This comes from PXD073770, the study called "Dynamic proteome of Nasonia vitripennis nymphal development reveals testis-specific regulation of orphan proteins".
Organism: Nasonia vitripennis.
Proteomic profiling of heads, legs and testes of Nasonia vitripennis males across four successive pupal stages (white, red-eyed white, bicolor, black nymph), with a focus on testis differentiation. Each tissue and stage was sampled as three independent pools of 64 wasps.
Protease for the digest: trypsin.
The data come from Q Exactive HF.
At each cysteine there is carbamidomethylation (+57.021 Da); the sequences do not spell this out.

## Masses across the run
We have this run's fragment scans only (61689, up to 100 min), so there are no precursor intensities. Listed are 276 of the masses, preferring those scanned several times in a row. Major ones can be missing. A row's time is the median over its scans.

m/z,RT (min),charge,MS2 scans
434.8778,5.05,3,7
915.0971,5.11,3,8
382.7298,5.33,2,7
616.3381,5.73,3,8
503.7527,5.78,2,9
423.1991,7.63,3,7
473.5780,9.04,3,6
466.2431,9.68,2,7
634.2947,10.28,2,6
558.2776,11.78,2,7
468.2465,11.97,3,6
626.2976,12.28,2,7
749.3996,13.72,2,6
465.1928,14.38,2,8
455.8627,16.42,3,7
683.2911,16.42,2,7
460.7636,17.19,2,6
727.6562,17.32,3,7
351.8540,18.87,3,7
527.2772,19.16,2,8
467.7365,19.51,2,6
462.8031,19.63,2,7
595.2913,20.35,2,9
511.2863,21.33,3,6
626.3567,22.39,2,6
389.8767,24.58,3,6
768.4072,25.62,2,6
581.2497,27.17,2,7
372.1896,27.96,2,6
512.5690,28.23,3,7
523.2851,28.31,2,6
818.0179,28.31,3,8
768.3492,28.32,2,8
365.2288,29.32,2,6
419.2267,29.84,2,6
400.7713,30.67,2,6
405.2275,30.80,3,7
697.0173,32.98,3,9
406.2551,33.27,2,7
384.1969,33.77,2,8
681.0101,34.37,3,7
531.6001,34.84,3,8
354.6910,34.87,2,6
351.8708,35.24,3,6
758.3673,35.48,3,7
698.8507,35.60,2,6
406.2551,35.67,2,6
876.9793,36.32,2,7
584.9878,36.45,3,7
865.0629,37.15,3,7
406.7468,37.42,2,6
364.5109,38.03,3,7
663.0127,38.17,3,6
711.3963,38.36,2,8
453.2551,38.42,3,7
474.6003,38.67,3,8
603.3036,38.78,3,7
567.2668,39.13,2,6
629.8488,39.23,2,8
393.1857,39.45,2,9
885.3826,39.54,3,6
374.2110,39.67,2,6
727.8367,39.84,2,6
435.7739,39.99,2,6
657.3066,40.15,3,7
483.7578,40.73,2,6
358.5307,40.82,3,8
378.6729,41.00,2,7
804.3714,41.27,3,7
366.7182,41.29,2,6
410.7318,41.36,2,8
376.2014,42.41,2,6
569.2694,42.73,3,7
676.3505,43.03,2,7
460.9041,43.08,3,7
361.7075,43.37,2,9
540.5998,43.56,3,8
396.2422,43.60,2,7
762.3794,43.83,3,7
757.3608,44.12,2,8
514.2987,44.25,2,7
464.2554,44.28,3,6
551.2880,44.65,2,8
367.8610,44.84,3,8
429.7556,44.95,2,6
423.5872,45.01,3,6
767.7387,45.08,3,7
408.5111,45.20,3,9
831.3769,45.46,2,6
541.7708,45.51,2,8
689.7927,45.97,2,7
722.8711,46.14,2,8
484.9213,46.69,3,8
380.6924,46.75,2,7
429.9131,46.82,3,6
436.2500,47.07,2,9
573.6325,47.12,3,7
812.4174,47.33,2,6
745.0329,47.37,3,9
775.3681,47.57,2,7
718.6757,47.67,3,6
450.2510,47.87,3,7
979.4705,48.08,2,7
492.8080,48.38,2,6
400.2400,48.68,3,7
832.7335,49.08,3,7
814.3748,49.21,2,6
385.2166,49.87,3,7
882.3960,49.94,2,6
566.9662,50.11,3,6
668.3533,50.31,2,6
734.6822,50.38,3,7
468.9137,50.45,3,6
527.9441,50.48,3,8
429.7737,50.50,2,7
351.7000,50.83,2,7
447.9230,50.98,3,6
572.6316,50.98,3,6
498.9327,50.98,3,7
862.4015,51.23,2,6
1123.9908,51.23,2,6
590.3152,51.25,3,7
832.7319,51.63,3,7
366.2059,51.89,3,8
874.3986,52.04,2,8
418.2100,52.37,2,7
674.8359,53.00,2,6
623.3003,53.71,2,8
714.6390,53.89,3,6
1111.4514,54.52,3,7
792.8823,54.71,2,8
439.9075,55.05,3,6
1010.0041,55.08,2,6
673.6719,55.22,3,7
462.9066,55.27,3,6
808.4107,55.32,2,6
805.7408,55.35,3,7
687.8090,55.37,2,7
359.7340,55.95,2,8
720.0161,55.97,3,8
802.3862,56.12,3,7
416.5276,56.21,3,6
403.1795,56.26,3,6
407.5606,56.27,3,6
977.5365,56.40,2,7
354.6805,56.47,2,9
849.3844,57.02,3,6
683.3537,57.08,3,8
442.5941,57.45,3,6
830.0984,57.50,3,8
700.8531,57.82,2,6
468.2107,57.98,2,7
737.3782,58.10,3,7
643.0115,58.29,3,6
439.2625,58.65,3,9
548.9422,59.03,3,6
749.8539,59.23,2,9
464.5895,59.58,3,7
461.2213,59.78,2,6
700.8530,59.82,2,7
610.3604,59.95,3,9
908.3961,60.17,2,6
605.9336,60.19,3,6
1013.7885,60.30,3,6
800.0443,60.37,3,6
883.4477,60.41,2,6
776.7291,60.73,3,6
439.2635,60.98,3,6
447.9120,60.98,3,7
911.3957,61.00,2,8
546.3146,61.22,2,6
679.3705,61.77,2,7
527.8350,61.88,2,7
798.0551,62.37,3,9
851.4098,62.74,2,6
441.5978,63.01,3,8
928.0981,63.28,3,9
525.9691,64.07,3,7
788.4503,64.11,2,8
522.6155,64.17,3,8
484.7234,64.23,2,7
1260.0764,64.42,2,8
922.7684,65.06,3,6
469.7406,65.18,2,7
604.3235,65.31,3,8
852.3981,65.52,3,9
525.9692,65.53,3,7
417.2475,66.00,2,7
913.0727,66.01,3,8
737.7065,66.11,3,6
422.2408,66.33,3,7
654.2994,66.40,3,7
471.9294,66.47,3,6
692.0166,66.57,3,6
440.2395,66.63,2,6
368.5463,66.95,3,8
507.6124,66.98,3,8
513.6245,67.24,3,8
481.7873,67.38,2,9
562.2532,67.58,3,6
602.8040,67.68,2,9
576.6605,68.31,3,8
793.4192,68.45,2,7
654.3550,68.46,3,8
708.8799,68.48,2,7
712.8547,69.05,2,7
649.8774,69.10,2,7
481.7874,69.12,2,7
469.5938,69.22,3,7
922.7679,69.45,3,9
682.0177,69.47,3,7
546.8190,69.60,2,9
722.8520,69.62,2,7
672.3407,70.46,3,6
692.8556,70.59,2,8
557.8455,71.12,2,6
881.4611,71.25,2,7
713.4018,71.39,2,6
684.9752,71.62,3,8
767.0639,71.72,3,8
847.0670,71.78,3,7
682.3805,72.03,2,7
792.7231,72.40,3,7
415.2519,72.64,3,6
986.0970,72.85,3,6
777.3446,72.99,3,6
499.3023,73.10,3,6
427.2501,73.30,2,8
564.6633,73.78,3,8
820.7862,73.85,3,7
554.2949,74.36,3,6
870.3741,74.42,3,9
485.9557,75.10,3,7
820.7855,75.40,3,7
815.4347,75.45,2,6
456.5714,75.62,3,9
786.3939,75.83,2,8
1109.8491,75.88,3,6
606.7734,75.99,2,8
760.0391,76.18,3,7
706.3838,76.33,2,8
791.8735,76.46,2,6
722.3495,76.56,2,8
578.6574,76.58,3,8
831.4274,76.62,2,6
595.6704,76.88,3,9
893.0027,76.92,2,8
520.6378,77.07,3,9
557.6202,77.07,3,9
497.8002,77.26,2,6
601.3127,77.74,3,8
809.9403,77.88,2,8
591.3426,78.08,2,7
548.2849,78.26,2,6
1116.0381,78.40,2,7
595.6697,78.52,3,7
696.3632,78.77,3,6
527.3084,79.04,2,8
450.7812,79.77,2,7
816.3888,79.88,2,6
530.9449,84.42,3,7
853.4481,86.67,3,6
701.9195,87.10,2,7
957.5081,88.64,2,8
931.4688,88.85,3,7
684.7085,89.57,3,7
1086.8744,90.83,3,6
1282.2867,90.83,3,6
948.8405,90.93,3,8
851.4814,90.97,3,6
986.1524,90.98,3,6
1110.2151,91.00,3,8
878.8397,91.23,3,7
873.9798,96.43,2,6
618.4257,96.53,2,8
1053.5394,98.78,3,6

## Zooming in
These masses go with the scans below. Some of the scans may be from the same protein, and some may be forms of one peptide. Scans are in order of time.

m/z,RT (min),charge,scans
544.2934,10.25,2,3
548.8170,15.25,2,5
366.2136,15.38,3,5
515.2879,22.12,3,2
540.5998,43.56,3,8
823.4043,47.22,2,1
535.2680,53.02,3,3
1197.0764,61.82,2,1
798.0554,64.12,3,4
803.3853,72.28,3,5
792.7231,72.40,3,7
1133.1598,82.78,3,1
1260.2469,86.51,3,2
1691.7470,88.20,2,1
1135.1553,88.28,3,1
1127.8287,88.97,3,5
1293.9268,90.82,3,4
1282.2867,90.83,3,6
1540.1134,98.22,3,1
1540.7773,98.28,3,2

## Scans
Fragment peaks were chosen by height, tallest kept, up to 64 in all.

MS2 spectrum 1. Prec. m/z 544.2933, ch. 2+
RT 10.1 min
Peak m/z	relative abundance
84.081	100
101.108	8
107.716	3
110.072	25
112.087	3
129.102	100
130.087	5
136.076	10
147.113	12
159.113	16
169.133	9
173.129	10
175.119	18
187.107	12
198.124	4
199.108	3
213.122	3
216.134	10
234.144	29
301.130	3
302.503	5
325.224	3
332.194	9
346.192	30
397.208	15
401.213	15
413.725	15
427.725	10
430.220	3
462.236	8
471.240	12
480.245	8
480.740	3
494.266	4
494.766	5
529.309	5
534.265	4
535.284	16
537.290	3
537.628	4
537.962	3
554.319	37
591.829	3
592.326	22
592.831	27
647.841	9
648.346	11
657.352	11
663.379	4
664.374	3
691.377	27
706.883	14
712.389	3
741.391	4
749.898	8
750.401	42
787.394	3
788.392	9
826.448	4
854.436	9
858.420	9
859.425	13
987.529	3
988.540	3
Suggested sequence: RIFHHYSK [confident, 99%]
Labelled peaks: [(84.081, "immonium K-NH3"), (101.108, "immonium K"), (110.072, "immonium H"), (112.087, "immonium R-NH3"), (129.102, "y1-H2O"), (130.087, "y1-NH3"), (136.076, "immonium Y"), (147.113, "y1"), (216.134, "y2-H2O"), (234.144, "y2"), (346.192, "b5++"), (397.208, "y3"), (427.725, "b6++"), (462.236, "b7-H2O++"), (471.240, "b7++"), (534.265, "y4"), (535.284, "precursor-H2O++"), (537.290, "b4-NH3"), (554.319, "b4"), (663.379, "a5"), (691.377, "b5"), (826.448, "a6"), (854.436, "b6")]

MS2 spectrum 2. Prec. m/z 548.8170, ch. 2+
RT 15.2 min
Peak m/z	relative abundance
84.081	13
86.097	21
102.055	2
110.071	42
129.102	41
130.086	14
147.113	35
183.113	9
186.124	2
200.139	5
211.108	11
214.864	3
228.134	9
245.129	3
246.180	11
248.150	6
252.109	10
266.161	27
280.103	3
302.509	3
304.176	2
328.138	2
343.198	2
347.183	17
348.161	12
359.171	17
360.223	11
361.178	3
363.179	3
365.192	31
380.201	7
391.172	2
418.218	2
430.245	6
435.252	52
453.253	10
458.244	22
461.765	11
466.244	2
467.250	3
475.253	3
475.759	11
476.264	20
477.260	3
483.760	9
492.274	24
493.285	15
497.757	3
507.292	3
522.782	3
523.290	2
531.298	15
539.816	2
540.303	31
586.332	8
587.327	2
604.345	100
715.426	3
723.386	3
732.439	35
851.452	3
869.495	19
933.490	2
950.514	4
Suggested sequence: LNHKPFNVK [confident, 99%]
Labelled peaks: [(84.081, "immonium K-NH3"), (86.097, "immonium L/I"), (110.071, "immonium H"), (129.102, "y1-H2O"), (130.086, "y1-NH3"), (147.113, "y1"), (200.139, "a2"), (211.108, "b2-NH3"), (228.134, "b2"), (245.129, "int. PF"), (246.180, "y2"), (252.109, "int. NH"), (266.161, "int. HK"), (343.198, "y3-NH3"), (347.183, "b3-H2O"), (348.161, "b3-NH3"), (359.171, "int. PFN"), (360.223, "y3"), (365.192, "b3"), (380.201, "int. NHK"), (435.252, "y7++"), (467.250, "b8-NH3++"), (475.759, "b8++"), (476.264, "b4-NH3"), (483.760, "y8-NH3++"), (492.274, "y8++"), (493.285, "b4"), (507.292, "y4"), (540.303, "precursor-NH3++"), (604.345, "y5"), (732.439, "y6"), (851.452, "b7"), (869.495, "y7"), (933.490, "b8-NH3"), (950.514, "b8")]

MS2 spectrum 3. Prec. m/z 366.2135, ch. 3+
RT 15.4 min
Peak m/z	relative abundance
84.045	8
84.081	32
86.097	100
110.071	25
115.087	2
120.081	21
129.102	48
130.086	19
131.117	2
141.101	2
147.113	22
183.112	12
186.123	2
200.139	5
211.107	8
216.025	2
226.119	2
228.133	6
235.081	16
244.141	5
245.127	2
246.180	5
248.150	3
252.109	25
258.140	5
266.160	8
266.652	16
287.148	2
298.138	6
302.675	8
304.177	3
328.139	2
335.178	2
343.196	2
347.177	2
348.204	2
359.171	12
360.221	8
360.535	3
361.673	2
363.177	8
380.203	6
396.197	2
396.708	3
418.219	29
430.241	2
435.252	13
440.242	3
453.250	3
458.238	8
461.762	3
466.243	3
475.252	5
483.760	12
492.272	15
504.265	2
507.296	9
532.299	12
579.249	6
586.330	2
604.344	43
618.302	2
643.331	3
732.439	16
Same neutral mass as scan 2, at another charge and at about the same time. Shared peaks include scan 2's y1, y2, y3, y4, y5, y6, y7++ and y8++.
Suggested sequence: LNHKPFNVK [confident, 99%]
Labelled peaks: [(84.081, "immonium K-NH3"), (86.097, "immonium L/I"), (110.071, "immonium H"), (120.081, "immonium F"), (129.102, "y1-H2O"), (130.086, "y1-NH3"), (147.113, "y1"), (200.139, "a2"), (211.107, "b2-NH3"), (228.133, "b2"), (245.127, "int. PF"), (246.180, "y2"), (252.109, "int. NH"), (266.160, "int. HK"), (302.675, "y5++"), (343.196, "y3-NH3"), (359.171, "int. PFN"), (360.221, "y3"), (360.535, "precursor-NH3+++"), (380.203, "int. NHK"), (435.252, "y7++"), (458.238, "int. PFNV"), (483.760, "y8-NH3++"), (492.272, "y8++"), (507.296, "y4"), (604.344, "y5"), (732.439, "y6")]

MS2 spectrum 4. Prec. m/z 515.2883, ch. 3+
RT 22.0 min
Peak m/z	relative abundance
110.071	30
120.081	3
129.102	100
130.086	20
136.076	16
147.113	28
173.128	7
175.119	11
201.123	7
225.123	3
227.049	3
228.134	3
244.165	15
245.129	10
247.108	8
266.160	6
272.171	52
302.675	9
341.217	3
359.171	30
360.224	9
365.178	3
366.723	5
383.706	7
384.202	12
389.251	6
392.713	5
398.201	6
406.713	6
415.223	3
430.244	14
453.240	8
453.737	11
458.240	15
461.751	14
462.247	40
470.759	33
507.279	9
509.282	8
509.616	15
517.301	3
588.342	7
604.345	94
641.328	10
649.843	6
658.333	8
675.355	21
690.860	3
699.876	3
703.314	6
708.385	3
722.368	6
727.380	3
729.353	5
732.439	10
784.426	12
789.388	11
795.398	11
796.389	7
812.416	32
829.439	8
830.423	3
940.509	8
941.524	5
Compared with scan 2, this peptide measures about 447.22 Da heavier. The peaks in common include scan 2's y1, y3, y5 and y6. Shifted by that mass: scan 2's b2 to 675.355 (b5 here), b3 to 812.416 (b6 here), b4 to 940.509 (b7 here).
Suggested sequence: QYRLNHKPFNVK [confident, 99%]
Labelled peaks: [(110.071, "immonium H"), (120.081, "immonium F"), (129.102, "y1-H2O"), (130.086, "y1-NH3"), (136.076, "immonium Y"), (147.113, "y1"), (228.134, "int. LN"), (245.129, "int. PF"), (266.160, "int. HK"), (302.675, "y5++"), (359.171, "int. PFN"), (360.224, "y3"), (366.723, "y6++"), (398.201, "b6-NH3++"), (406.713, "b6++"), (458.240, "int. PFNV"), (461.751, "b7-H2O++"), (462.247, "b7-NH3++"), (470.759, "b7++"), (509.282, "precursor-H2O+++"), (509.616, "precursor-NH3+++"), (604.345, "y5"), (641.328, "b10-NH3++"), (649.843, "b10++"), (658.333, "b5-NH3"), (675.355, "b5"), (690.860, "b11-NH3++"), (732.439, "y6"), (812.416, "b6"), (940.509, "b7")]

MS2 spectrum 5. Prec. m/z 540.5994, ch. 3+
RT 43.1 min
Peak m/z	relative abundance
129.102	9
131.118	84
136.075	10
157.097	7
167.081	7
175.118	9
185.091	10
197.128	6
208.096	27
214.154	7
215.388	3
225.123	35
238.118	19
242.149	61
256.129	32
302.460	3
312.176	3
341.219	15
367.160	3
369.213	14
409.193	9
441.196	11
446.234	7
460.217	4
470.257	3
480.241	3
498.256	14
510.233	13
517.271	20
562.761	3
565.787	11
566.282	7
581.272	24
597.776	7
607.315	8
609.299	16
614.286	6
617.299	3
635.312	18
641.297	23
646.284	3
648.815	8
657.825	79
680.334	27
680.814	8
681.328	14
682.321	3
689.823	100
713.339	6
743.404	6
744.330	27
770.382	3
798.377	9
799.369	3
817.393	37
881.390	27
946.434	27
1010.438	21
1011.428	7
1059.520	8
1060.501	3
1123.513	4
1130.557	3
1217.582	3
Suggested sequence: LQPSALEHYATSM(ox)R [confident, 99%]
Labelled peaks: [(136.075, "immonium Y"), (175.118, "y1"), (214.154, "a2"), (225.123, "b2-NH3"), (238.118, "int. PSA-H2O"), (242.149, "b2"), (256.129, "int. PSA"), (369.213, "int. PSAL"), (409.193, "y3"), (441.196, "y7++"), (446.234, "y4-CH4SO"), (460.217, "y12+++"), (480.241, "b5-NH3"), (498.256, "int. PSALE"), (510.233, "y4"), (517.271, "y5-CH4SO"), (581.272, "y5"), (597.776, "y10++"), (609.299, "y11-CH4SO++"), (635.312, "int. PSALEH"), (641.297, "y11++"), (657.825, "y12-CH4SO++"), (680.334, "y6-CH4SO"), (680.814, "y12-H2O++"), (689.823, "y12++"), (744.330, "y6"), (817.393, "y7-CH4SO"), (881.390, "y7"), (946.434, "y8-CH4SO"), (1010.438, "y8"), (1059.520, "y9-CH4SO"), (1123.513, "y9"), (1130.557, "y10-CH4SO"), (1217.582, "y11-CH4SO")]

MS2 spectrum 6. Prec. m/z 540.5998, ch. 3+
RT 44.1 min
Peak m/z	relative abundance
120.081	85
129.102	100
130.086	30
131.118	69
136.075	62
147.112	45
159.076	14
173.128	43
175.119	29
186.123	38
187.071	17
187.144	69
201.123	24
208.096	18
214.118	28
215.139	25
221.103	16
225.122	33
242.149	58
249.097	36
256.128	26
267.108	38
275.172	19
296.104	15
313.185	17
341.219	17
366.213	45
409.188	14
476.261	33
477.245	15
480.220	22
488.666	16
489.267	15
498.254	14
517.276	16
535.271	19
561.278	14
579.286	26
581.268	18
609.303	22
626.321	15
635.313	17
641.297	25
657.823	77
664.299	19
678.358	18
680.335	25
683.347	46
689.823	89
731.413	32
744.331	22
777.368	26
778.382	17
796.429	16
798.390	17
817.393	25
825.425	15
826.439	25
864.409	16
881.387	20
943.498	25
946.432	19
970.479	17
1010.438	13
Same precursor as scan 5. Shared peaks include scan 5's y1, y3, y5, y6, y7, y8, y11++ and y12++.
Suggested sequence: LQPSALEHYATSM(ox)R [confident, 99%]
Labelled peaks: [(136.075, "immonium Y"), (175.119, "y1"), (225.122, "b2-NH3"), (242.149, "b2"), (256.128, "int. PSA"), (409.188, "y3"), (498.254, "int. PSALE"), (517.276, "y5-CH4SO"), (581.268, "y5"), (635.313, "int. PSALEH"), (641.297, "y11++"), (657.823, "y12-CH4SO++"), (680.335, "y6-CH4SO"), (689.823, "y12++"), (744.331, "y6"), (817.393, "y7-CH4SO"), (881.387, "y7"), (946.432, "y8-CH4SO"), (1010.438, "y8")]

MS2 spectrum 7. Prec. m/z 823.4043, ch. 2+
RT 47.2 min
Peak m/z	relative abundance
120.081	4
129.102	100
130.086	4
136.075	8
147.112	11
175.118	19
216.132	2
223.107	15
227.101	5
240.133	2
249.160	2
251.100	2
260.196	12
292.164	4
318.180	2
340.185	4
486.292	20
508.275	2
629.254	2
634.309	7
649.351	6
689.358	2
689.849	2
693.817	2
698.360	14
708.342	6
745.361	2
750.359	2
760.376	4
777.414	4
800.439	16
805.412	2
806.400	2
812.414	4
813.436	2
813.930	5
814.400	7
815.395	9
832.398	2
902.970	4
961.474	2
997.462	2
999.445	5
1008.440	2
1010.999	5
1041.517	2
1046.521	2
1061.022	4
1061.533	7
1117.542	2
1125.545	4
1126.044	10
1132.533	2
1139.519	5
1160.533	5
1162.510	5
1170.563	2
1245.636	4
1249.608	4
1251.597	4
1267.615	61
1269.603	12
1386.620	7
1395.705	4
Suggested sequence: SYKPEEIQYPELK, carrying a sodium ion in place of a proton (+21.982 Da) at an undetermined site [probable, 90%]
Labelled peaks: [(129.102, "y1-H2O"), (130.086, "y1-NH3"), (136.075, "immonium Y"), (147.112, "y1"), (223.107, "a2"), (227.101, "int. PE"), (251.100, "b2"), (260.196, "y2"), (292.164, "int. YK"), (340.185, "int. PEL"), (486.292, "y4"), (634.309, "y10++"), (649.351, "y5"), (689.358, "y11-H2O++"), (689.849, "y11-NH3++"), (693.817, "b11++"), (698.360, "y11++"), (750.359, "b12++"), (760.376, "y6-NH3"), (777.414, "y6"), (814.400, "precursor-H2O++"), (997.462, "b8"), (1041.517, "y8"), (1132.533, "a9"), (1160.533, "b9"), (1170.563, "y9"), (1249.608, "y10-H2O"), (1267.615, "y10"), (1386.620, "b11"), (1395.705, "y11")]

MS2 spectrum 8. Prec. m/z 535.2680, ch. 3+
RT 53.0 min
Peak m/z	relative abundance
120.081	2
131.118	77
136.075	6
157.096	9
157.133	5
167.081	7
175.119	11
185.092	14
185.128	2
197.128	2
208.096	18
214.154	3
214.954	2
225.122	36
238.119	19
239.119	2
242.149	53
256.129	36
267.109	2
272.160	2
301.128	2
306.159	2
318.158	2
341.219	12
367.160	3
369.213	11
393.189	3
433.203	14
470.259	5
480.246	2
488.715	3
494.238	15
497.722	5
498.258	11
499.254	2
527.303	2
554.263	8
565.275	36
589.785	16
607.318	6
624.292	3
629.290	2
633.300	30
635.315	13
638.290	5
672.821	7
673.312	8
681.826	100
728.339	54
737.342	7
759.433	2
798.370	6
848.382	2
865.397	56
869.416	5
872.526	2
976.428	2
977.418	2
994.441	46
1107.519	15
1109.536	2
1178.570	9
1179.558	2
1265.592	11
Relative to scan 5, the neutral mass is about 15.99 Da lighter. The peaks in common include scan 5's b2 and y1. Shifted by that mass: scan 5's y3 to 393.189, y4 to 494.238, y5 to 565.275, y6 to 728.339, y7 to 865.397.
Suggested sequence: LQPSALEHYATSMR [confident, 99%]
Labelled peaks: [(136.075, "immonium Y"), (157.096, "int. PS-CO"), (157.133, "int. AL-CO"), (167.081, "int. PS-H2O"), (175.119, "y1"), (185.092, "int. PS"), (185.128, "int. AL"), (214.154, "a2"), (225.122, "b2-NH3"), (238.119, "int. PSA-H2O"), (242.149, "b2"), (256.129, "int. PSA"), (267.109, "int. EH"), (272.160, "int. SAL"), (301.128, "int. HY"), (306.159, "y2"), (369.213, "int. PSAL"), (393.189, "y3"), (433.203, "y7++"), (480.246, "b5-NH3"), (488.715, "y8-H2O++"), (494.238, "y4"), (497.722, "y8++"), (498.258, "int. PSALE"), (554.263, "y9++"), (565.275, "y5"), (589.785, "y10++"), (624.292, "y11-H2O++"), (633.300, "y11++"), (635.315, "int. PSALEH"), (672.821, "y12-H2O++"), (673.312, "y12-NH3++"), (681.826, "y12++"), (728.339, "y6"), (737.342, "y13-NH3++"), (865.397, "y7"), (976.428, "y8-H2O"), (977.418, "y8-NH3"), (994.441, "y8"), (1107.519, "y9"), (1178.570, "y10"), (1265.592, "y11")]

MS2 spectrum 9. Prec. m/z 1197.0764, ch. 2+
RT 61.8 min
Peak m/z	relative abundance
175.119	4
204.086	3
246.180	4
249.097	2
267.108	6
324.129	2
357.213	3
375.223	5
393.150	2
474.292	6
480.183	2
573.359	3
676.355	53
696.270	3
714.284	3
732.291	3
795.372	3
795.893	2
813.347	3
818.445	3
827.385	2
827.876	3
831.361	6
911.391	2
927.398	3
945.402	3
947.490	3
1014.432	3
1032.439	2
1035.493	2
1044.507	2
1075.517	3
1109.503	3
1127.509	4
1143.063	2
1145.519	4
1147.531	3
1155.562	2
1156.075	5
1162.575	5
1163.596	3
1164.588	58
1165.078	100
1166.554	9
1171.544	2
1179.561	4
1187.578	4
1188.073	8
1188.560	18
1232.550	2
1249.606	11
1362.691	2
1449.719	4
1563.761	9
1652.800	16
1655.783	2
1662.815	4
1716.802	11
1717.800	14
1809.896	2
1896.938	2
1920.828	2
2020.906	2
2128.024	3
Suggested sequence: none found

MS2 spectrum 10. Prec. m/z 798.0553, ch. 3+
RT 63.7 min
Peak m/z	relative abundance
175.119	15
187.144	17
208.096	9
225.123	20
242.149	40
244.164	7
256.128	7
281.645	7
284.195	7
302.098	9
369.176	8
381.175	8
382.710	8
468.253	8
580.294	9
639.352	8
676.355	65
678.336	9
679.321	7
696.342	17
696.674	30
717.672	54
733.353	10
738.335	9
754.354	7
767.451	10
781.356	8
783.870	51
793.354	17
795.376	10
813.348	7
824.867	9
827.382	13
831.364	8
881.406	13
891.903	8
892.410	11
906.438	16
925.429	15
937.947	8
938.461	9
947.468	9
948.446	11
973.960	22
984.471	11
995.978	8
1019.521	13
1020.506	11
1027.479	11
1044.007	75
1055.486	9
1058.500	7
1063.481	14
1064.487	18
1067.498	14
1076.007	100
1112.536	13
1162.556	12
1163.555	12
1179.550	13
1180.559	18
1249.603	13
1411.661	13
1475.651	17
Against scan 6, this peptide measures about 772.37 Da heavier. Shared peaks include scan 6's b2 and y1. Shifted by that mass, divided by the ion's charge: scan 6's y11++ to 1027.479 (y17++ here), y12++ to 1076.007 (y18++ here).
Suggested sequence: LQPSALEHYATSM(ox)RDPAFWR [probable, 90%]
Labelled peaks: [(175.119, "y1"), (225.123, "b2-NH3"), (242.149, "b2"), (256.128, "int. PSA"), (281.645, "y4-NH3++"), (676.355, "y5"), (717.672, "y18+++"), (827.382, "y13++"), (891.903, "y14++"), (892.410, "y14++ M+1"), (948.446, "y15++"), (1027.479, "y17++"), (1044.007, "y18-CH4SO++"), (1067.498, "y18-NH3++"), (1076.007, "y18++")]

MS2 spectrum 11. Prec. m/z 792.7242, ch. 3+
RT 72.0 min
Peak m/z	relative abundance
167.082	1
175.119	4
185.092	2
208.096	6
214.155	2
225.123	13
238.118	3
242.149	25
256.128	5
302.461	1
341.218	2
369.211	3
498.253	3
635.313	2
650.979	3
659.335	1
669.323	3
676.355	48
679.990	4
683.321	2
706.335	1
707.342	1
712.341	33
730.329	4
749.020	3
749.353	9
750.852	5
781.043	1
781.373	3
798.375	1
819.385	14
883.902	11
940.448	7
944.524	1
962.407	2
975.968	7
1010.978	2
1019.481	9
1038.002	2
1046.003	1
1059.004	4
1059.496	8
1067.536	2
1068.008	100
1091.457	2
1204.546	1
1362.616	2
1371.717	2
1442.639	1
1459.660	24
Against scan 10, the neutral mass is about 15.99 Da lighter. The peaks in common include scan 10's b2, y1 and y5. Shifted by that mass, divided by the ion's charge: that scan's y13++ to 819.385, y14++ to 883.902, y15++ to 940.448, y17++ to 1019.481, y18++ to 1068.008.
Suggested sequence: LQPSALEHYATSMRDPAFWR [confident, 99%]
Labelled peaks: [(167.082, "int. PS-H2O"), (175.119, "y1"), (185.092, "int. PS"), (214.155, "a2"), (225.123, "b2-NH3"), (238.118, "int. PSA-H2O"), (242.149, "b2"), (256.128, "int. PSA"), (369.211, "int. PSAL"), (498.253, "int. PSALE"), (635.313, "int. PSALEH"), (659.335, "y5-NH3"), (669.323, "y11++"), (676.355, "y5"), (679.990, "y17+++"), (706.335, "b13-H2O++"), (712.341, "y18+++"), (750.852, "y12++"), (819.385, "y13++"), (883.902, "y14++"), (940.448, "y15++"), (975.968, "y16++"), (1010.978, "y17-NH3++"), (1019.481, "y17++"), (1059.004, "y18-H2O++"), (1059.496, "y18-NH3++"), (1068.008, "y18++")]

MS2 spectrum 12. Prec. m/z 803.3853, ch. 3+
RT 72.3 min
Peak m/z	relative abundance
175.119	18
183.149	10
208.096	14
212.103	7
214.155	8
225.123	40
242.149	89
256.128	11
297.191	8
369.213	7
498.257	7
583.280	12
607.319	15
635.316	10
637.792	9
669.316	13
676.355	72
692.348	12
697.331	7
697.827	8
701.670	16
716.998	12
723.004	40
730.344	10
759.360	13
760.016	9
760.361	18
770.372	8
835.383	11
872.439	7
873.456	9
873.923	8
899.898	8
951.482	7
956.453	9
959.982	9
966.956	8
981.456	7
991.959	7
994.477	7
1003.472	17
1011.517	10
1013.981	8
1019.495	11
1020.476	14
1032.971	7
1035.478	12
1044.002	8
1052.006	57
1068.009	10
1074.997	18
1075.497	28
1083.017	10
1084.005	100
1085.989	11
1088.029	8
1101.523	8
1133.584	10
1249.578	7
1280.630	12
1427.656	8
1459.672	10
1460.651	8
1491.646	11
Suggested sequence: unassigned

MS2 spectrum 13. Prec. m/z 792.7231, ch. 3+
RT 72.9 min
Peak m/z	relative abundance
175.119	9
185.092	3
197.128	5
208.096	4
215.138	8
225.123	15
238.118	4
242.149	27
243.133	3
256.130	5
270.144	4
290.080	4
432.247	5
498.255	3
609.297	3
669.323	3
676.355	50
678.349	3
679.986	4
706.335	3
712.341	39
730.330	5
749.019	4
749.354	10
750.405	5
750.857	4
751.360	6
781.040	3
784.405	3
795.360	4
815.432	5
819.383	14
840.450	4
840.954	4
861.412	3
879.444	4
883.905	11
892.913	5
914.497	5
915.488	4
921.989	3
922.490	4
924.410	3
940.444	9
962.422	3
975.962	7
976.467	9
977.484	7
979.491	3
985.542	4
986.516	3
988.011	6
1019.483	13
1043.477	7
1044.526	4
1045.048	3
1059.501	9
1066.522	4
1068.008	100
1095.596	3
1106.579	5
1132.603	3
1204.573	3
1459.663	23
The same precursor as scan 11. Shared peaks include that scan's y13++, y14++, y15++, y16++, y17++, y17+++, y18++ and y18+++.
Suggested sequence: LQPSALEHYATSMRDPAFWR [confident, 99%]
Labelled peaks: [(175.119, "y1"), (185.092, "int. PS"), (215.138, "int. LE-CO"), (225.123, "b2-NH3"), (238.118, "int. PSA-H2O"), (242.149, "b2"), (243.133, "int. LE"), (256.130, "int. PSA"), (498.255, "int. PSALE"), (669.323, "y11++"), (676.355, "y5"), (679.986, "y17+++"), (706.335, "b13-H2O++"), (712.341, "y18+++"), (750.857, "y12++"), (751.360, "y12++ M+1"), (819.383, "y13++"), (883.905, "y14++"), (940.444, "y15++"), (975.962, "y16++"), (976.467, "y16++ M+1"), (1019.483, "y17++"), (1059.501, "y18-NH3++"), (1068.008, "y18++")]

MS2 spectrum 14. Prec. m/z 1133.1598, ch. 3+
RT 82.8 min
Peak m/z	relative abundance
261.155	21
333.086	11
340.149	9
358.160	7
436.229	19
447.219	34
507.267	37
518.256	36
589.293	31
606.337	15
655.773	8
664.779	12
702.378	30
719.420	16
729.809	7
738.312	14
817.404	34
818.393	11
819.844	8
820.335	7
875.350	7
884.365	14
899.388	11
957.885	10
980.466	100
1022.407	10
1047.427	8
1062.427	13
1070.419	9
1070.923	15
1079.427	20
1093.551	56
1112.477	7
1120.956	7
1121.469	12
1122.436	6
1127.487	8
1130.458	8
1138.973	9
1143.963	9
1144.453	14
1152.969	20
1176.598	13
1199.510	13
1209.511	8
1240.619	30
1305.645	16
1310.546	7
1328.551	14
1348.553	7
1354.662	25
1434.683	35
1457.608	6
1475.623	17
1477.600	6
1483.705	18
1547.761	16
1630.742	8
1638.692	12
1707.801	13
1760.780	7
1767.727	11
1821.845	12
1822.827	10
Suggested sequence: EIDFQEHYHEFYEM(ox)ENFIYDLAAGENK [confident, 99%]
Labelled peaks: [(261.155, "y2"), (340.149, "b3-H2O"), (358.160, "b3"), (447.219, "y4"), (518.256, "y5"), (589.293, "y6"), (655.773, "b10-H2O++"), (664.779, "b10++"), (702.378, "y7"), (738.312, "b11++"), (817.404, "y8"), (819.844, "b12++"), (884.365, "b13++"), (899.388, "b7"), (957.885, "b14++"), (980.466, "y9"), (1022.407, "b15++"), (1070.419, "b16-H2O++"), (1070.923, "b16-NH3++"), (1079.427, "b16++"), (1093.551, "y10"), (1127.487, "precursor-NH3+++"), (1143.963, "b17-H2O++"), (1144.453, "b17-NH3++"), (1152.969, "b17++"), (1199.510, "b9"), (1209.511, "b18++"), (1240.619, "y11"), (1310.546, "b10-H2O"), (1328.551, "b10"), (1348.553, "b20++"), (1354.662, "y12"), (1457.608, "b11-H2O"), (1475.623, "b11"), (1483.705, "y13"), (1630.742, "y14"), (1638.692, "b12"), (1767.727, "b13")]

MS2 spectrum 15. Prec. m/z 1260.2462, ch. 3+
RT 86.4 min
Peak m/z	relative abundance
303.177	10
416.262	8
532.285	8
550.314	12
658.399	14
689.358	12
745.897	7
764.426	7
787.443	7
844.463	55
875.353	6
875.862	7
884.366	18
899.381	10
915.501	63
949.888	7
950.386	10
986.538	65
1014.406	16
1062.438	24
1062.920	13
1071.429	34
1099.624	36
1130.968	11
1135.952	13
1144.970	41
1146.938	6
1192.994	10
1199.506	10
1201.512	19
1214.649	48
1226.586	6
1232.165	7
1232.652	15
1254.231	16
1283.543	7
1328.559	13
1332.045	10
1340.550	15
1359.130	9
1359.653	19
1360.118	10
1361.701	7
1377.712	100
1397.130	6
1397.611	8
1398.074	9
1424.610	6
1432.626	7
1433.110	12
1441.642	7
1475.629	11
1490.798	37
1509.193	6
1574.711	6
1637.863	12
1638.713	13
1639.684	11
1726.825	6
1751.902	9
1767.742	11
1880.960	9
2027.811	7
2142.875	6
Compared with scan 14, this peptide measures about 381.26 Da heavier. Shared peaks include scan 14's b7, b9, b10, b11, b13 and b13++.
Suggested sequence: EIDFQEHYHEFYEMENFIYDLAAGENKIQR [confident, 98%]
Labelled peaks: [(303.177, "y2"), (416.262, "y3"), (550.314, "y10++"), (658.399, "y5"), (689.358, "y12++"), (745.897, "y13++"), (787.443, "y6"), (844.463, "y7"), (875.353, "b13-H2O++"), (875.862, "b13-NH3++"), (884.366, "b13++"), (899.381, "b7"), (915.501, "y8"), (949.888, "b14++"), (950.386, "b14++ M+1"), (986.538, "y9"), (1014.406, "b15++"), (1062.438, "b8"), (1062.920, "b16-NH3++"), (1071.429, "b16++"), (1099.624, "y10"), (1135.952, "b17-H2O++"), (1144.970, "b17++"), (1192.994, "b18-NH3++"), (1199.506, "b9"), (1201.512, "b18++"), (1214.649, "y11"), (1254.231, "precursor-H2O+++"), (1328.559, "b10"), (1332.045, "b20-NH3++"), (1340.550, "b20++"), (1359.130, "y22++"), (1377.712, "y12"), (1432.626, "b22++"), (1475.629, "b11"), (1490.798, "y13"), (1509.193, "y24++"), (1637.863, "y14"), (1751.902, "y15"), (1767.742, "b13"), (1880.960, "y16"), (2027.811, "b15")]

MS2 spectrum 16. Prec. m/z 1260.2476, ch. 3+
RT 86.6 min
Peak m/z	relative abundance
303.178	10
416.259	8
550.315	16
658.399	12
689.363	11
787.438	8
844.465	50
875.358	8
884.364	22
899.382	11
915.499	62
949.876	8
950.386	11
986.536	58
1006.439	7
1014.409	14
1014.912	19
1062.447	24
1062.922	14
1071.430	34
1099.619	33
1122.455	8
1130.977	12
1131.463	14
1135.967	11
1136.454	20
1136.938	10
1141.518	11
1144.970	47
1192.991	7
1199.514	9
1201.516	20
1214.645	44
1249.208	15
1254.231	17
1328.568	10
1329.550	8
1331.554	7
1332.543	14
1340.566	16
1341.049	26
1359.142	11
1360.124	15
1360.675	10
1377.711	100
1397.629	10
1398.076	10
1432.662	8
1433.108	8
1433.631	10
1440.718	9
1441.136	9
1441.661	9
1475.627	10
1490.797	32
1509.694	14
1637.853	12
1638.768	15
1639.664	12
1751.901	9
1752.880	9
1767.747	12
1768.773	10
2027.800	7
The same precursor as scan 15 and at about the same time. Shared peaks include that scan's y10++, y11, y12, y12++, y13, y14, y15 and y22++.
Suggested sequence: EIDFQEHYHEFYEMENFIYDLAAGENKIQR [confident, 99%]
Labelled peaks: [(303.178, "y2"), (416.259, "y3"), (550.315, "y10++"), (658.399, "y5"), (689.363, "y12++"), (787.438, "y6"), (844.465, "y7"), (875.358, "b13-H2O++"), (884.364, "b13++"), (899.382, "b7"), (915.499, "y8"), (949.876, "b14++"), (986.536, "y9"), (1014.409, "b15++"), (1014.912, "b15++ M+1"), (1062.447, "b8"), (1062.922, "b16-NH3++"), (1071.430, "b16++"), (1099.619, "y10"), (1135.967, "b17-H2O++"), (1136.454, "b17-NH3++"), (1144.970, "b17++"), (1192.991, "b18-NH3++"), (1199.514, "b9"), (1201.516, "b18++"), (1214.645, "y11"), (1254.231, "precursor-H2O+++"), (1328.568, "b10"), (1331.554, "b20-H2O++"), (1340.566, "b20++"), (1359.142, "y22++"), (1360.675, "y12-NH3"), (1377.711, "y12"), (1475.627, "b11"), (1490.797, "y13"), (1637.853, "y14"), (1751.901, "y15"), (1767.747, "b13"), (1768.773, "y28++"), (2027.800, "b15")]

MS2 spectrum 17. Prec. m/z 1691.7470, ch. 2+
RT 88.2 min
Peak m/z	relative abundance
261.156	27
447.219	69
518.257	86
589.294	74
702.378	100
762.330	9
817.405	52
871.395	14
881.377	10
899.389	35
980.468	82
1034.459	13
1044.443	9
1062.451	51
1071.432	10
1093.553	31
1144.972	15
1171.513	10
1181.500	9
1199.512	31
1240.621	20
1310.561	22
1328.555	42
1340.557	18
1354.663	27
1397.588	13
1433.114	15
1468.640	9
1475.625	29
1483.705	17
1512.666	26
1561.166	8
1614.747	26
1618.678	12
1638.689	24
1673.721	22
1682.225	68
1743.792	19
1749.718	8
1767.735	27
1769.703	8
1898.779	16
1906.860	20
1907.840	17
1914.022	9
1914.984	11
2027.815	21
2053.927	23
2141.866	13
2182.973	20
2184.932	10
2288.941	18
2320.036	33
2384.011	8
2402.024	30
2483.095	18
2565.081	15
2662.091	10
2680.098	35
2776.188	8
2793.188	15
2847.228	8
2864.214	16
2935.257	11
Suggested sequence: EIDFQEHYHEFYEMENFIYDLAAGENK via the M+1 peak [confident, 99%]
Labelled peaks: [(261.156, "y2"), (447.219, "y4"), (518.257, "y5"), (589.294, "y6"), (702.378, "y7"), (762.330, "b6"), (817.405, "y8"), (871.395, "a7"), (881.377, "b7-H2O"), (899.389, "b7"), (980.468, "y9"), (1034.459, "a8"), (1044.443, "b8-H2O"), (1062.451, "b8"), (1071.432, "b16++"), (1093.553, "y10"), (1144.972, "b17++"), (1171.513, "a9"), (1181.500, "b9-H2O"), (1199.512, "b9"), (1240.621, "y11"), (1328.555, "b10"), (1340.557, "b20++"), (1354.663, "y12"), (1475.625, "b11"), (1483.705, "y13"), (1512.666, "y24++"), (1561.166, "b25++"), (1614.747, "y14"), (1638.689, "b12"), (1682.225, "precursor-H2O++"), (1743.792, "y15"), (1749.718, "b13-H2O"), (1767.735, "b13"), (1898.779, "b14"), (1906.860, "y16"), (2027.815, "b15"), (2053.927, "y17"), (2141.866, "b16"), (2182.973, "y18"), (2288.941, "b17"), (2320.036, "y19"), (2384.011, "b18-H2O"), (2402.024, "b18"), (2483.095, "y20"), (2565.081, "b19"), (2662.091, "b20-H2O"), (2680.098, "b20"), (2793.188, "b21"), (2864.214, "b22"), (2935.257, "b23")]

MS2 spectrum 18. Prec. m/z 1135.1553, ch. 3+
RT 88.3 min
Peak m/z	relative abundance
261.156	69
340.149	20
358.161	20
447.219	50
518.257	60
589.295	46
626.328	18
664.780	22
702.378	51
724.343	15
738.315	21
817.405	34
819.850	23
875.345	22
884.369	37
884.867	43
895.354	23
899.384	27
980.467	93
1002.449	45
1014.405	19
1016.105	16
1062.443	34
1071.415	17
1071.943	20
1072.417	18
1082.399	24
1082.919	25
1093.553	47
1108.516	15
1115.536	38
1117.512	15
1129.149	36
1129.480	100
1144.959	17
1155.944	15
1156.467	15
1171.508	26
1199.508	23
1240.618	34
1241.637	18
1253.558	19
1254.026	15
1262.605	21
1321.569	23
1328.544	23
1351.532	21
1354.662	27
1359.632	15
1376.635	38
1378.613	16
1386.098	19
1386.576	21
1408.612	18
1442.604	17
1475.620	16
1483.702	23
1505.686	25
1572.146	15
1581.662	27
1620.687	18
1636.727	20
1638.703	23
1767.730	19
Compared with scan 14, this peptide measures about 5.99 Da heavier. The peaks in common include scan 14's b12++, b13, b13++, y2, y4, y5, y6 and y7. Moved by the same mass, divided by the ion's charge: that scan's b20++ to 1351.532, y14 to 1636.727.
Suggested sequence: EIDFQEHYHEFYEMENFIYDLAAGENK with a sodium ion in place of a proton (+21.982 Da); the site is not settled [probable, 90%]
Labelled peaks: [(261.156, "y2"), (340.149, "b3-H2O"), (358.161, "b3"), (447.219, "y4"), (518.257, "y5"), (589.295, "y6"), (664.780, "b10++"), (702.378, "y7"), (738.315, "b11++"), (819.850, "b12++"), (884.369, "b13++"), (884.867, "b13++ M+1"), (899.384, "b7"), (1002.449, "y9"), (1014.405, "b15++"), (1016.105, "y24+++"), (1062.443, "b8"), (1071.415, "b16++"), (1115.536, "y10"), (1129.149, "precursor-H2O+++"), (1129.480, "precursor-NH3+++"), (1144.959, "b17++"), (1171.508, "y19++"), (1199.508, "b9"), (1262.605, "y11"), (1321.569, "y21++"), (1328.544, "b10"), (1351.532, "b20++"), (1359.632, "y12-NH3"), (1376.635, "y12"), (1386.098, "y22++"), (1475.620, "b11"), (1505.686, "y13"), (1572.146, "b25++"), (1620.687, "b12-H2O"), (1636.727, "y14"), (1638.703, "b12"), (1767.730, "b13")]

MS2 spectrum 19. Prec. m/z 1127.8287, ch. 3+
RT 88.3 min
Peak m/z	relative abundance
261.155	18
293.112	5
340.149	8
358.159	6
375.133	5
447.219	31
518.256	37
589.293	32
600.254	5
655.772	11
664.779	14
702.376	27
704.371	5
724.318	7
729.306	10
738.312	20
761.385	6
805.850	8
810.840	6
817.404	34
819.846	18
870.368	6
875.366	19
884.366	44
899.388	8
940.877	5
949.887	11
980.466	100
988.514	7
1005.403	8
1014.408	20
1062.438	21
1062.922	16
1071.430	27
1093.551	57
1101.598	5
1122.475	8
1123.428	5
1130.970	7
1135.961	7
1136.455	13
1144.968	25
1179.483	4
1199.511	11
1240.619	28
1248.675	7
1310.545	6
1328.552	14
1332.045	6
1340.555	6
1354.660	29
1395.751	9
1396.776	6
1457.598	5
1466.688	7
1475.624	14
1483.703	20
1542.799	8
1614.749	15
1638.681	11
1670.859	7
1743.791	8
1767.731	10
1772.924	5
Against scan 14, the neutral mass is about 15.99 Da lighter. The peaks in common include scan 14's y6, y7, y8, y9, y10, y11, y12 and y13. Shifted by that mass, divided by the ion's charge: scan 14's b14++ to 949.887, b15++ to 1014.408, b16++ to 1071.430, b17++ to 1144.968, b20++ to 1340.555.
Suggested sequence: EIDFQEHYHEFYEMENFIYDLAAGENK [confident, 99%]
Labelled peaks: [(261.155, "y2"), (293.112, "int. YE"), (340.149, "b3-H2O"), (358.159, "b3"), (375.133, "int. MEN"), (447.219, "y4"), (518.256, "y5"), (589.293, "y6"), (600.254, "b9++"), (655.772, "b10-H2O++"), (664.779, "b10++"), (702.376, "y7"), (729.306, "b11-H2O++"), (738.312, "b11++"), (810.840, "b12-H2O++"), (817.404, "y8"), (819.846, "b12++"), (875.366, "b13-H2O++"), (884.366, "b13++"), (899.388, "b7"), (940.877, "b14-H2O++"), (949.887, "b14++"), (980.466, "y9"), (1005.403, "b15-H2O++"), (1014.408, "b15++"), (1062.922, "b16-NH3++"), (1071.430, "b16++"), (1093.551, "y10"), (1135.961, "b17-H2O++"), (1136.455, "b17-NH3++"), (1144.968, "b17++"), (1199.511, "b9"), (1240.619, "y11"), (1310.545, "b10-H2O"), (1328.552, "b10"), (1332.045, "b20-NH3++"), (1340.555, "b20++"), (1354.660, "y12"), (1457.598, "b11-H2O"), (1466.688, "y13-NH3"), (1475.624, "b11"), (1483.703, "y13"), (1614.749, "y14"), (1638.681, "b12"), (1743.791, "y15"), (1767.731, "b13")]
Probable co-eluting peptide: AVANETGAFFFLINGPEIMSK (2+), giving y7 761.385, y9 988.514, y10 1101.598, y13 1542.799, y15 1670.859

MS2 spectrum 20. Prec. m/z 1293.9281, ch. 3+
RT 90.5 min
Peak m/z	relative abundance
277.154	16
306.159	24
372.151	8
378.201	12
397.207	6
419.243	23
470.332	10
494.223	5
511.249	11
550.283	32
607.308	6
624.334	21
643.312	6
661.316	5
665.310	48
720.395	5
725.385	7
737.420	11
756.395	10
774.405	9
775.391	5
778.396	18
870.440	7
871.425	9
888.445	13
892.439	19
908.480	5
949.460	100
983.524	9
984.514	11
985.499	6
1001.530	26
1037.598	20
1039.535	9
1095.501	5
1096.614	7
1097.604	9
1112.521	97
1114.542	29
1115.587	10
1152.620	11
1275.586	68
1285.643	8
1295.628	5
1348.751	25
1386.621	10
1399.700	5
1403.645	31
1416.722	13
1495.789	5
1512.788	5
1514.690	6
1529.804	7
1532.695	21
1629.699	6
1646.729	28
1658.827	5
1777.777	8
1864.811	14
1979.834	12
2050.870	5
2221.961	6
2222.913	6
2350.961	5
Suggested sequence: IYTPEGLNILGNMIEGNADSMNEQYYGNIDMLMR [confident, 99%]
Labelled peaks: [(277.154, "b2"), (306.159, "y2"), (372.151, "int. NEQ"), (378.201, "b3"), (397.207, "int. PEGL"), (419.243, "y3"), (511.249, "int. PEGLN"), (550.283, "y4"), (624.334, "int. PEGLNI"), (643.312, "b6-H2O"), (661.316, "b6"), (665.310, "y5"), (756.395, "b7-H2O"), (774.405, "b7"), (778.396, "y6"), (870.440, "b8-H2O"), (871.425, "b8-NH3"), (888.445, "b8"), (892.439, "y7"), (949.460, "y8"), (983.524, "b9-H2O"), (984.514, "b9-NH3"), (1001.530, "b9"), (1095.501, "y9-NH3"), (1096.614, "b10-H2O"), (1112.521, "y9"), (1275.586, "y10"), (1386.621, "y11-NH3"), (1399.700, "b13-NH3"), (1403.645, "y11"), (1416.722, "b13"), (1512.788, "b14-NH3"), (1514.690, "y12-H2O"), (1529.804, "b14"), (1532.695, "y12"), (1629.699, "y13-NH3"), (1646.729, "y13"), (1658.827, "b15"), (1777.777, "y14"), (1864.811, "y15"), (1979.834, "y16"), (2050.870, "y17"), (2350.961, "y20")]

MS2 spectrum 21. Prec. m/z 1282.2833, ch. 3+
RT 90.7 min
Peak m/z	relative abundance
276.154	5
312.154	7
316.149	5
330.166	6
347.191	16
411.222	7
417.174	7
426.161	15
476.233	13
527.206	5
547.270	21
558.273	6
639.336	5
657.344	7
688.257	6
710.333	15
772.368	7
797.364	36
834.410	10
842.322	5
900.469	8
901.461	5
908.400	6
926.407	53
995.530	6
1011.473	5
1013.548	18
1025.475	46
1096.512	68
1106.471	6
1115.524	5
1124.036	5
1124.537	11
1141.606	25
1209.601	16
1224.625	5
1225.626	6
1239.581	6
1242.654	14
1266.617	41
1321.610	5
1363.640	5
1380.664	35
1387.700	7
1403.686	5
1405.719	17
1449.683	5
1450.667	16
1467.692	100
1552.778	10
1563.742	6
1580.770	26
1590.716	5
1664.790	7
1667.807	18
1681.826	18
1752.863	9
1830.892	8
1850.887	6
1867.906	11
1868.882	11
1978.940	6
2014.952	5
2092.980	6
Suggested sequence: IESVEVDKLQTYFDYFDATISNGLAVESYAEAEK [confident, 99%]
Labelled peaks: [(276.154, "y2"), (312.154, "b3-H2O"), (316.149, "int. ESV"), (330.166, "b3"), (347.191, "y3"), (411.222, "b4-H2O"), (476.233, "y4"), (547.270, "y5"), (558.273, "b5"), (639.336, "b6-H2O"), (657.344, "b6"), (710.333, "y6"), (772.368, "b7"), (797.364, "y7"), (834.410, "b14++"), (900.469, "b8"), (908.400, "y8-H2O"), (926.407, "y8"), (995.530, "b9-H2O"), (1013.548, "b9"), (1025.475, "y9"), (1096.512, "y10"), (1124.036, "b19-H2O++"), (1124.537, "b19-H2O++ M+1"), (1141.606, "b10"), (1209.601, "y11"), (1225.626, "b11-NH3"), (1242.654, "b11"), (1266.617, "y12"), (1363.640, "y13-NH3"), (1380.664, "y13"), (1387.700, "b12-H2O"), (1405.719, "b12"), (1449.683, "y14-H2O"), (1450.667, "y14-NH3"), (1467.692, "y14"), (1552.778, "b13"), (1563.742, "y15-NH3"), (1580.770, "y15"), (1664.790, "y16-NH3"), (1667.807, "b14"), (1681.826, "y16"), (1752.863, "y17"), (1830.892, "b15"), (1867.906, "y18"), (2014.952, "y19"), (2092.980, "b17")]

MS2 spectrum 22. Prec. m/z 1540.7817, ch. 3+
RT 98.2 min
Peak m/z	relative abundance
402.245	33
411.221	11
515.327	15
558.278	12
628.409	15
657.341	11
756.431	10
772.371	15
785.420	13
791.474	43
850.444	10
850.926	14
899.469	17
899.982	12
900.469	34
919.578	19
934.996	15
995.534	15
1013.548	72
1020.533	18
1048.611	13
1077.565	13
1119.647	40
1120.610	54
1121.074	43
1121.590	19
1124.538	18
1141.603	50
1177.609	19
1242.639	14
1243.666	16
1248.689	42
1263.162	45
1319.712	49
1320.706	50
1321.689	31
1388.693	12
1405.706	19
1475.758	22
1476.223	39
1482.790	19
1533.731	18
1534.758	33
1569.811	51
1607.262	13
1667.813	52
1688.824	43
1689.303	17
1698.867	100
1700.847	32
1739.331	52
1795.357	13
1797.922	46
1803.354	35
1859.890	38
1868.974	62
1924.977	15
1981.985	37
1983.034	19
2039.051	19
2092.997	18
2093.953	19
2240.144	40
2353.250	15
Suggested sequence: IESVEVDKLQTYFDYFDATISN(deam)GLAVESYAEAEKYLIQVR via the M+2 peak [probable, 90%]
Labelled peaks: [(402.245, "y3"), (411.221, "b4-H2O"), (515.327, "y4"), (558.278, "b5"), (628.409, "y5"), (657.341, "b6"), (772.371, "b7"), (785.420, "y13++"), (791.474, "y6"), (899.469, "y15++"), (900.469, "b8"), (919.578, "y7"), (934.996, "y16++"), (995.534, "b9-H2O"), (1013.548, "b9"), (1048.611, "y8"), (1077.565, "y19++"), (1119.647, "y9"), (1121.074, "y20++"), (1124.538, "b19-NH3++"), (1141.603, "b10"), (1177.609, "y21++"), (1242.639, "b11"), (1248.689, "y10"), (1319.712, "y11"), (1320.706, "y11 M+1"), (1388.693, "b12-NH3"), (1405.706, "b12"), (1476.223, "y26++"), (1482.790, "y12"), (1533.731, "y27++"), (1534.758, "b13-H2O"), (1569.811, "y13"), (1607.262, "y28++"), (1667.813, "b14"), (1688.824, "y29++"), (1698.867, "y14"), (1739.331, "y30++"), (1797.922, "y15"), (1803.354, "y31++"), (1859.890, "y32++"), (1868.974, "y16"), (2039.051, "y18"), (2092.997, "b17")]

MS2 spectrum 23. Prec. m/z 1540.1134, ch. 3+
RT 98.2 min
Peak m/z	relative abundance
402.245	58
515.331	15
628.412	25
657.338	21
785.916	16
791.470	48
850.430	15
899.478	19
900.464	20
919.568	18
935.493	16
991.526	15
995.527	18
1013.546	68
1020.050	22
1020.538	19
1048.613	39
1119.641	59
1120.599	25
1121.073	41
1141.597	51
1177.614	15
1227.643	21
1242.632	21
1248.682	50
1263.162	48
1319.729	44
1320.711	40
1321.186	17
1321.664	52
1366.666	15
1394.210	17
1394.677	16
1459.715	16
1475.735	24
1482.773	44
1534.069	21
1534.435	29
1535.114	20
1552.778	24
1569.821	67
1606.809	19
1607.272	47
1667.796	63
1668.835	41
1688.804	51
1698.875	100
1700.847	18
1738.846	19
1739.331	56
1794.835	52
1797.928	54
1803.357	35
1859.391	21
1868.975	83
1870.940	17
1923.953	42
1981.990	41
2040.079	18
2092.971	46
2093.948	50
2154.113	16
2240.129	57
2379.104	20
Suggested sequence: IESVEVDKLQTYFDYFDATISNGLAVESYAEAEKYLIQVR via the M+1 peak [likely, 80%]; alternatively IESVEVDKLQTYFDYFDATISN(deam)GLAVESYAEAEKYLIQVR [unlikely, 20%]
Deamidation and a 13C precursor both add about 1 Da.
Labelled peaks for the leading candidate: [(402.245, "y3"), (515.331, "y4"), (628.412, "y5"), (657.338, "b6"), (791.470, "y6"), (899.478, "y15++"), (900.464, "b8"), (919.568, "y7"), (991.526, "y17++"), (995.527, "b9-H2O"), (1013.546, "b9"), (1020.050, "y18++"), (1048.613, "y8"), (1119.641, "y9"), (1120.599, "y20++"), (1141.597, "b10"), (1227.643, "y22++"), (1248.682, "y10"), (1263.162, "y23++"), (1319.729, "y11"), (1366.666, "b24-NH3++"), (1394.210, "y25++"), (1475.735, "y26++"), (1482.773, "y12"), (1534.069, "precursor-NH3+++"), (1552.778, "b13"), (1569.821, "y13"), (1606.809, "y28++"), (1667.796, "b14"), (1698.875, "y14"), (1738.846, "y30++"), (1797.928, "y15"), (1859.391, "y32++"), (1868.975, "y16"), (2092.971, "b17"), (2240.129, "y20")]

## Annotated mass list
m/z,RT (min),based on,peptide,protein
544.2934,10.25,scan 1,RIFHHYSK,Uncharacterized protein (A0A7M6UW47)
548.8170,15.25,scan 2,LNHKPFNVK,Uncharacterized protein (A0A7M6UW47)
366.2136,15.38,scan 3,LNHKPFNVK,Uncharacterized protein (A0A7M6UW47)
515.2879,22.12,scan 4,QYRLNHKPFNVK,Uncharacterized protein (A0A7M6UW47)
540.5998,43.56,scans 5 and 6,LQPSALEHYATSM(ox)R,Uncharacterized protein (A0A7M6UW47)
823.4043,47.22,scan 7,SYKPEEIQYPELK + a sodium ion in place of a proton (+21.982 Da) (site open),Uncharacterized protein (A0A7M6UW47)
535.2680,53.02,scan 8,LQPSALEHYATSMR,Uncharacterized protein (A0A7M6UW47)
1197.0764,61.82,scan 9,unassigned,-
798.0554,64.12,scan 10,LQPSALEHYATSM(ox)RDPAFWR,Uncharacterized protein (A0A7M6UW47)
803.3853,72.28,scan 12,unassigned,-
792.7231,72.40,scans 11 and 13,LQPSALEHYATSMRDPAFWR,Uncharacterized protein (A0A7M6UW47)
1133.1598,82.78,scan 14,EIDFQEHYHEFYEM(ox)ENFIYDLAAGENK,Uncharacterized protein (A0A7M6UW47)
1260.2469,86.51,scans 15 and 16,EIDFQEHYHEFYEMENFIYDLAAGENKIQR,Uncharacterized protein (A0A7M6UW47)
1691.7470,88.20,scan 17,EIDFQEHYHEFYEMENFIYDLAAGENK via the M+1 peak,Uncharacterized protein (A0A7M6UW47)
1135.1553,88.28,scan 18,EIDFQEHYHEFYEMENFIYDLAAGENK with a sodium ion in place of a proton (+21.982 Da); the site is not settled,Uncharacterized protein (A0A7M6UW47)
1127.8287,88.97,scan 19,EIDFQEHYHEFYEMENFIYDLAAGENK,Uncharacterized protein (A0A7M6UW47)
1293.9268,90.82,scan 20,IYTPEGLNILGNMIEGNADSMNEQYYGNIDMLMR,Uncharacterized protein (A0A7M6UW47)
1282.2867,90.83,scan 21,IESVEVDKLQTYFDYFDATISNGLAVESYAEAEK,Uncharacterized protein (A0A7M6UW47)
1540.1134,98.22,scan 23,IESVEVDKLQTYFDYFDATISNGLAVESYAEAEKYLIQVR via the M+1 peak (uncertain),Uncharacterized protein (A0A7M6UW47)
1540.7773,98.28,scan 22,IESVEVDKLQTYFDYFDATISN(deam)GLAVESYAEAEKYLIQVR via the M+2 peak,Uncharacterized protein (A0A7M6UW47)

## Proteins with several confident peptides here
- Scans 1, 2, 3, 4, 5, 6, 7, 8, 10, 11, 13, 14, 15, 16, 17, 18, 19, 20, 21, 22 and 23: 11 peptides of Uncharacterized protein (100118565, A0A7M6UW47). These scans cover residues 353-386, 401-420, 424-431, 438-502 and 529-558 of its 683 residues.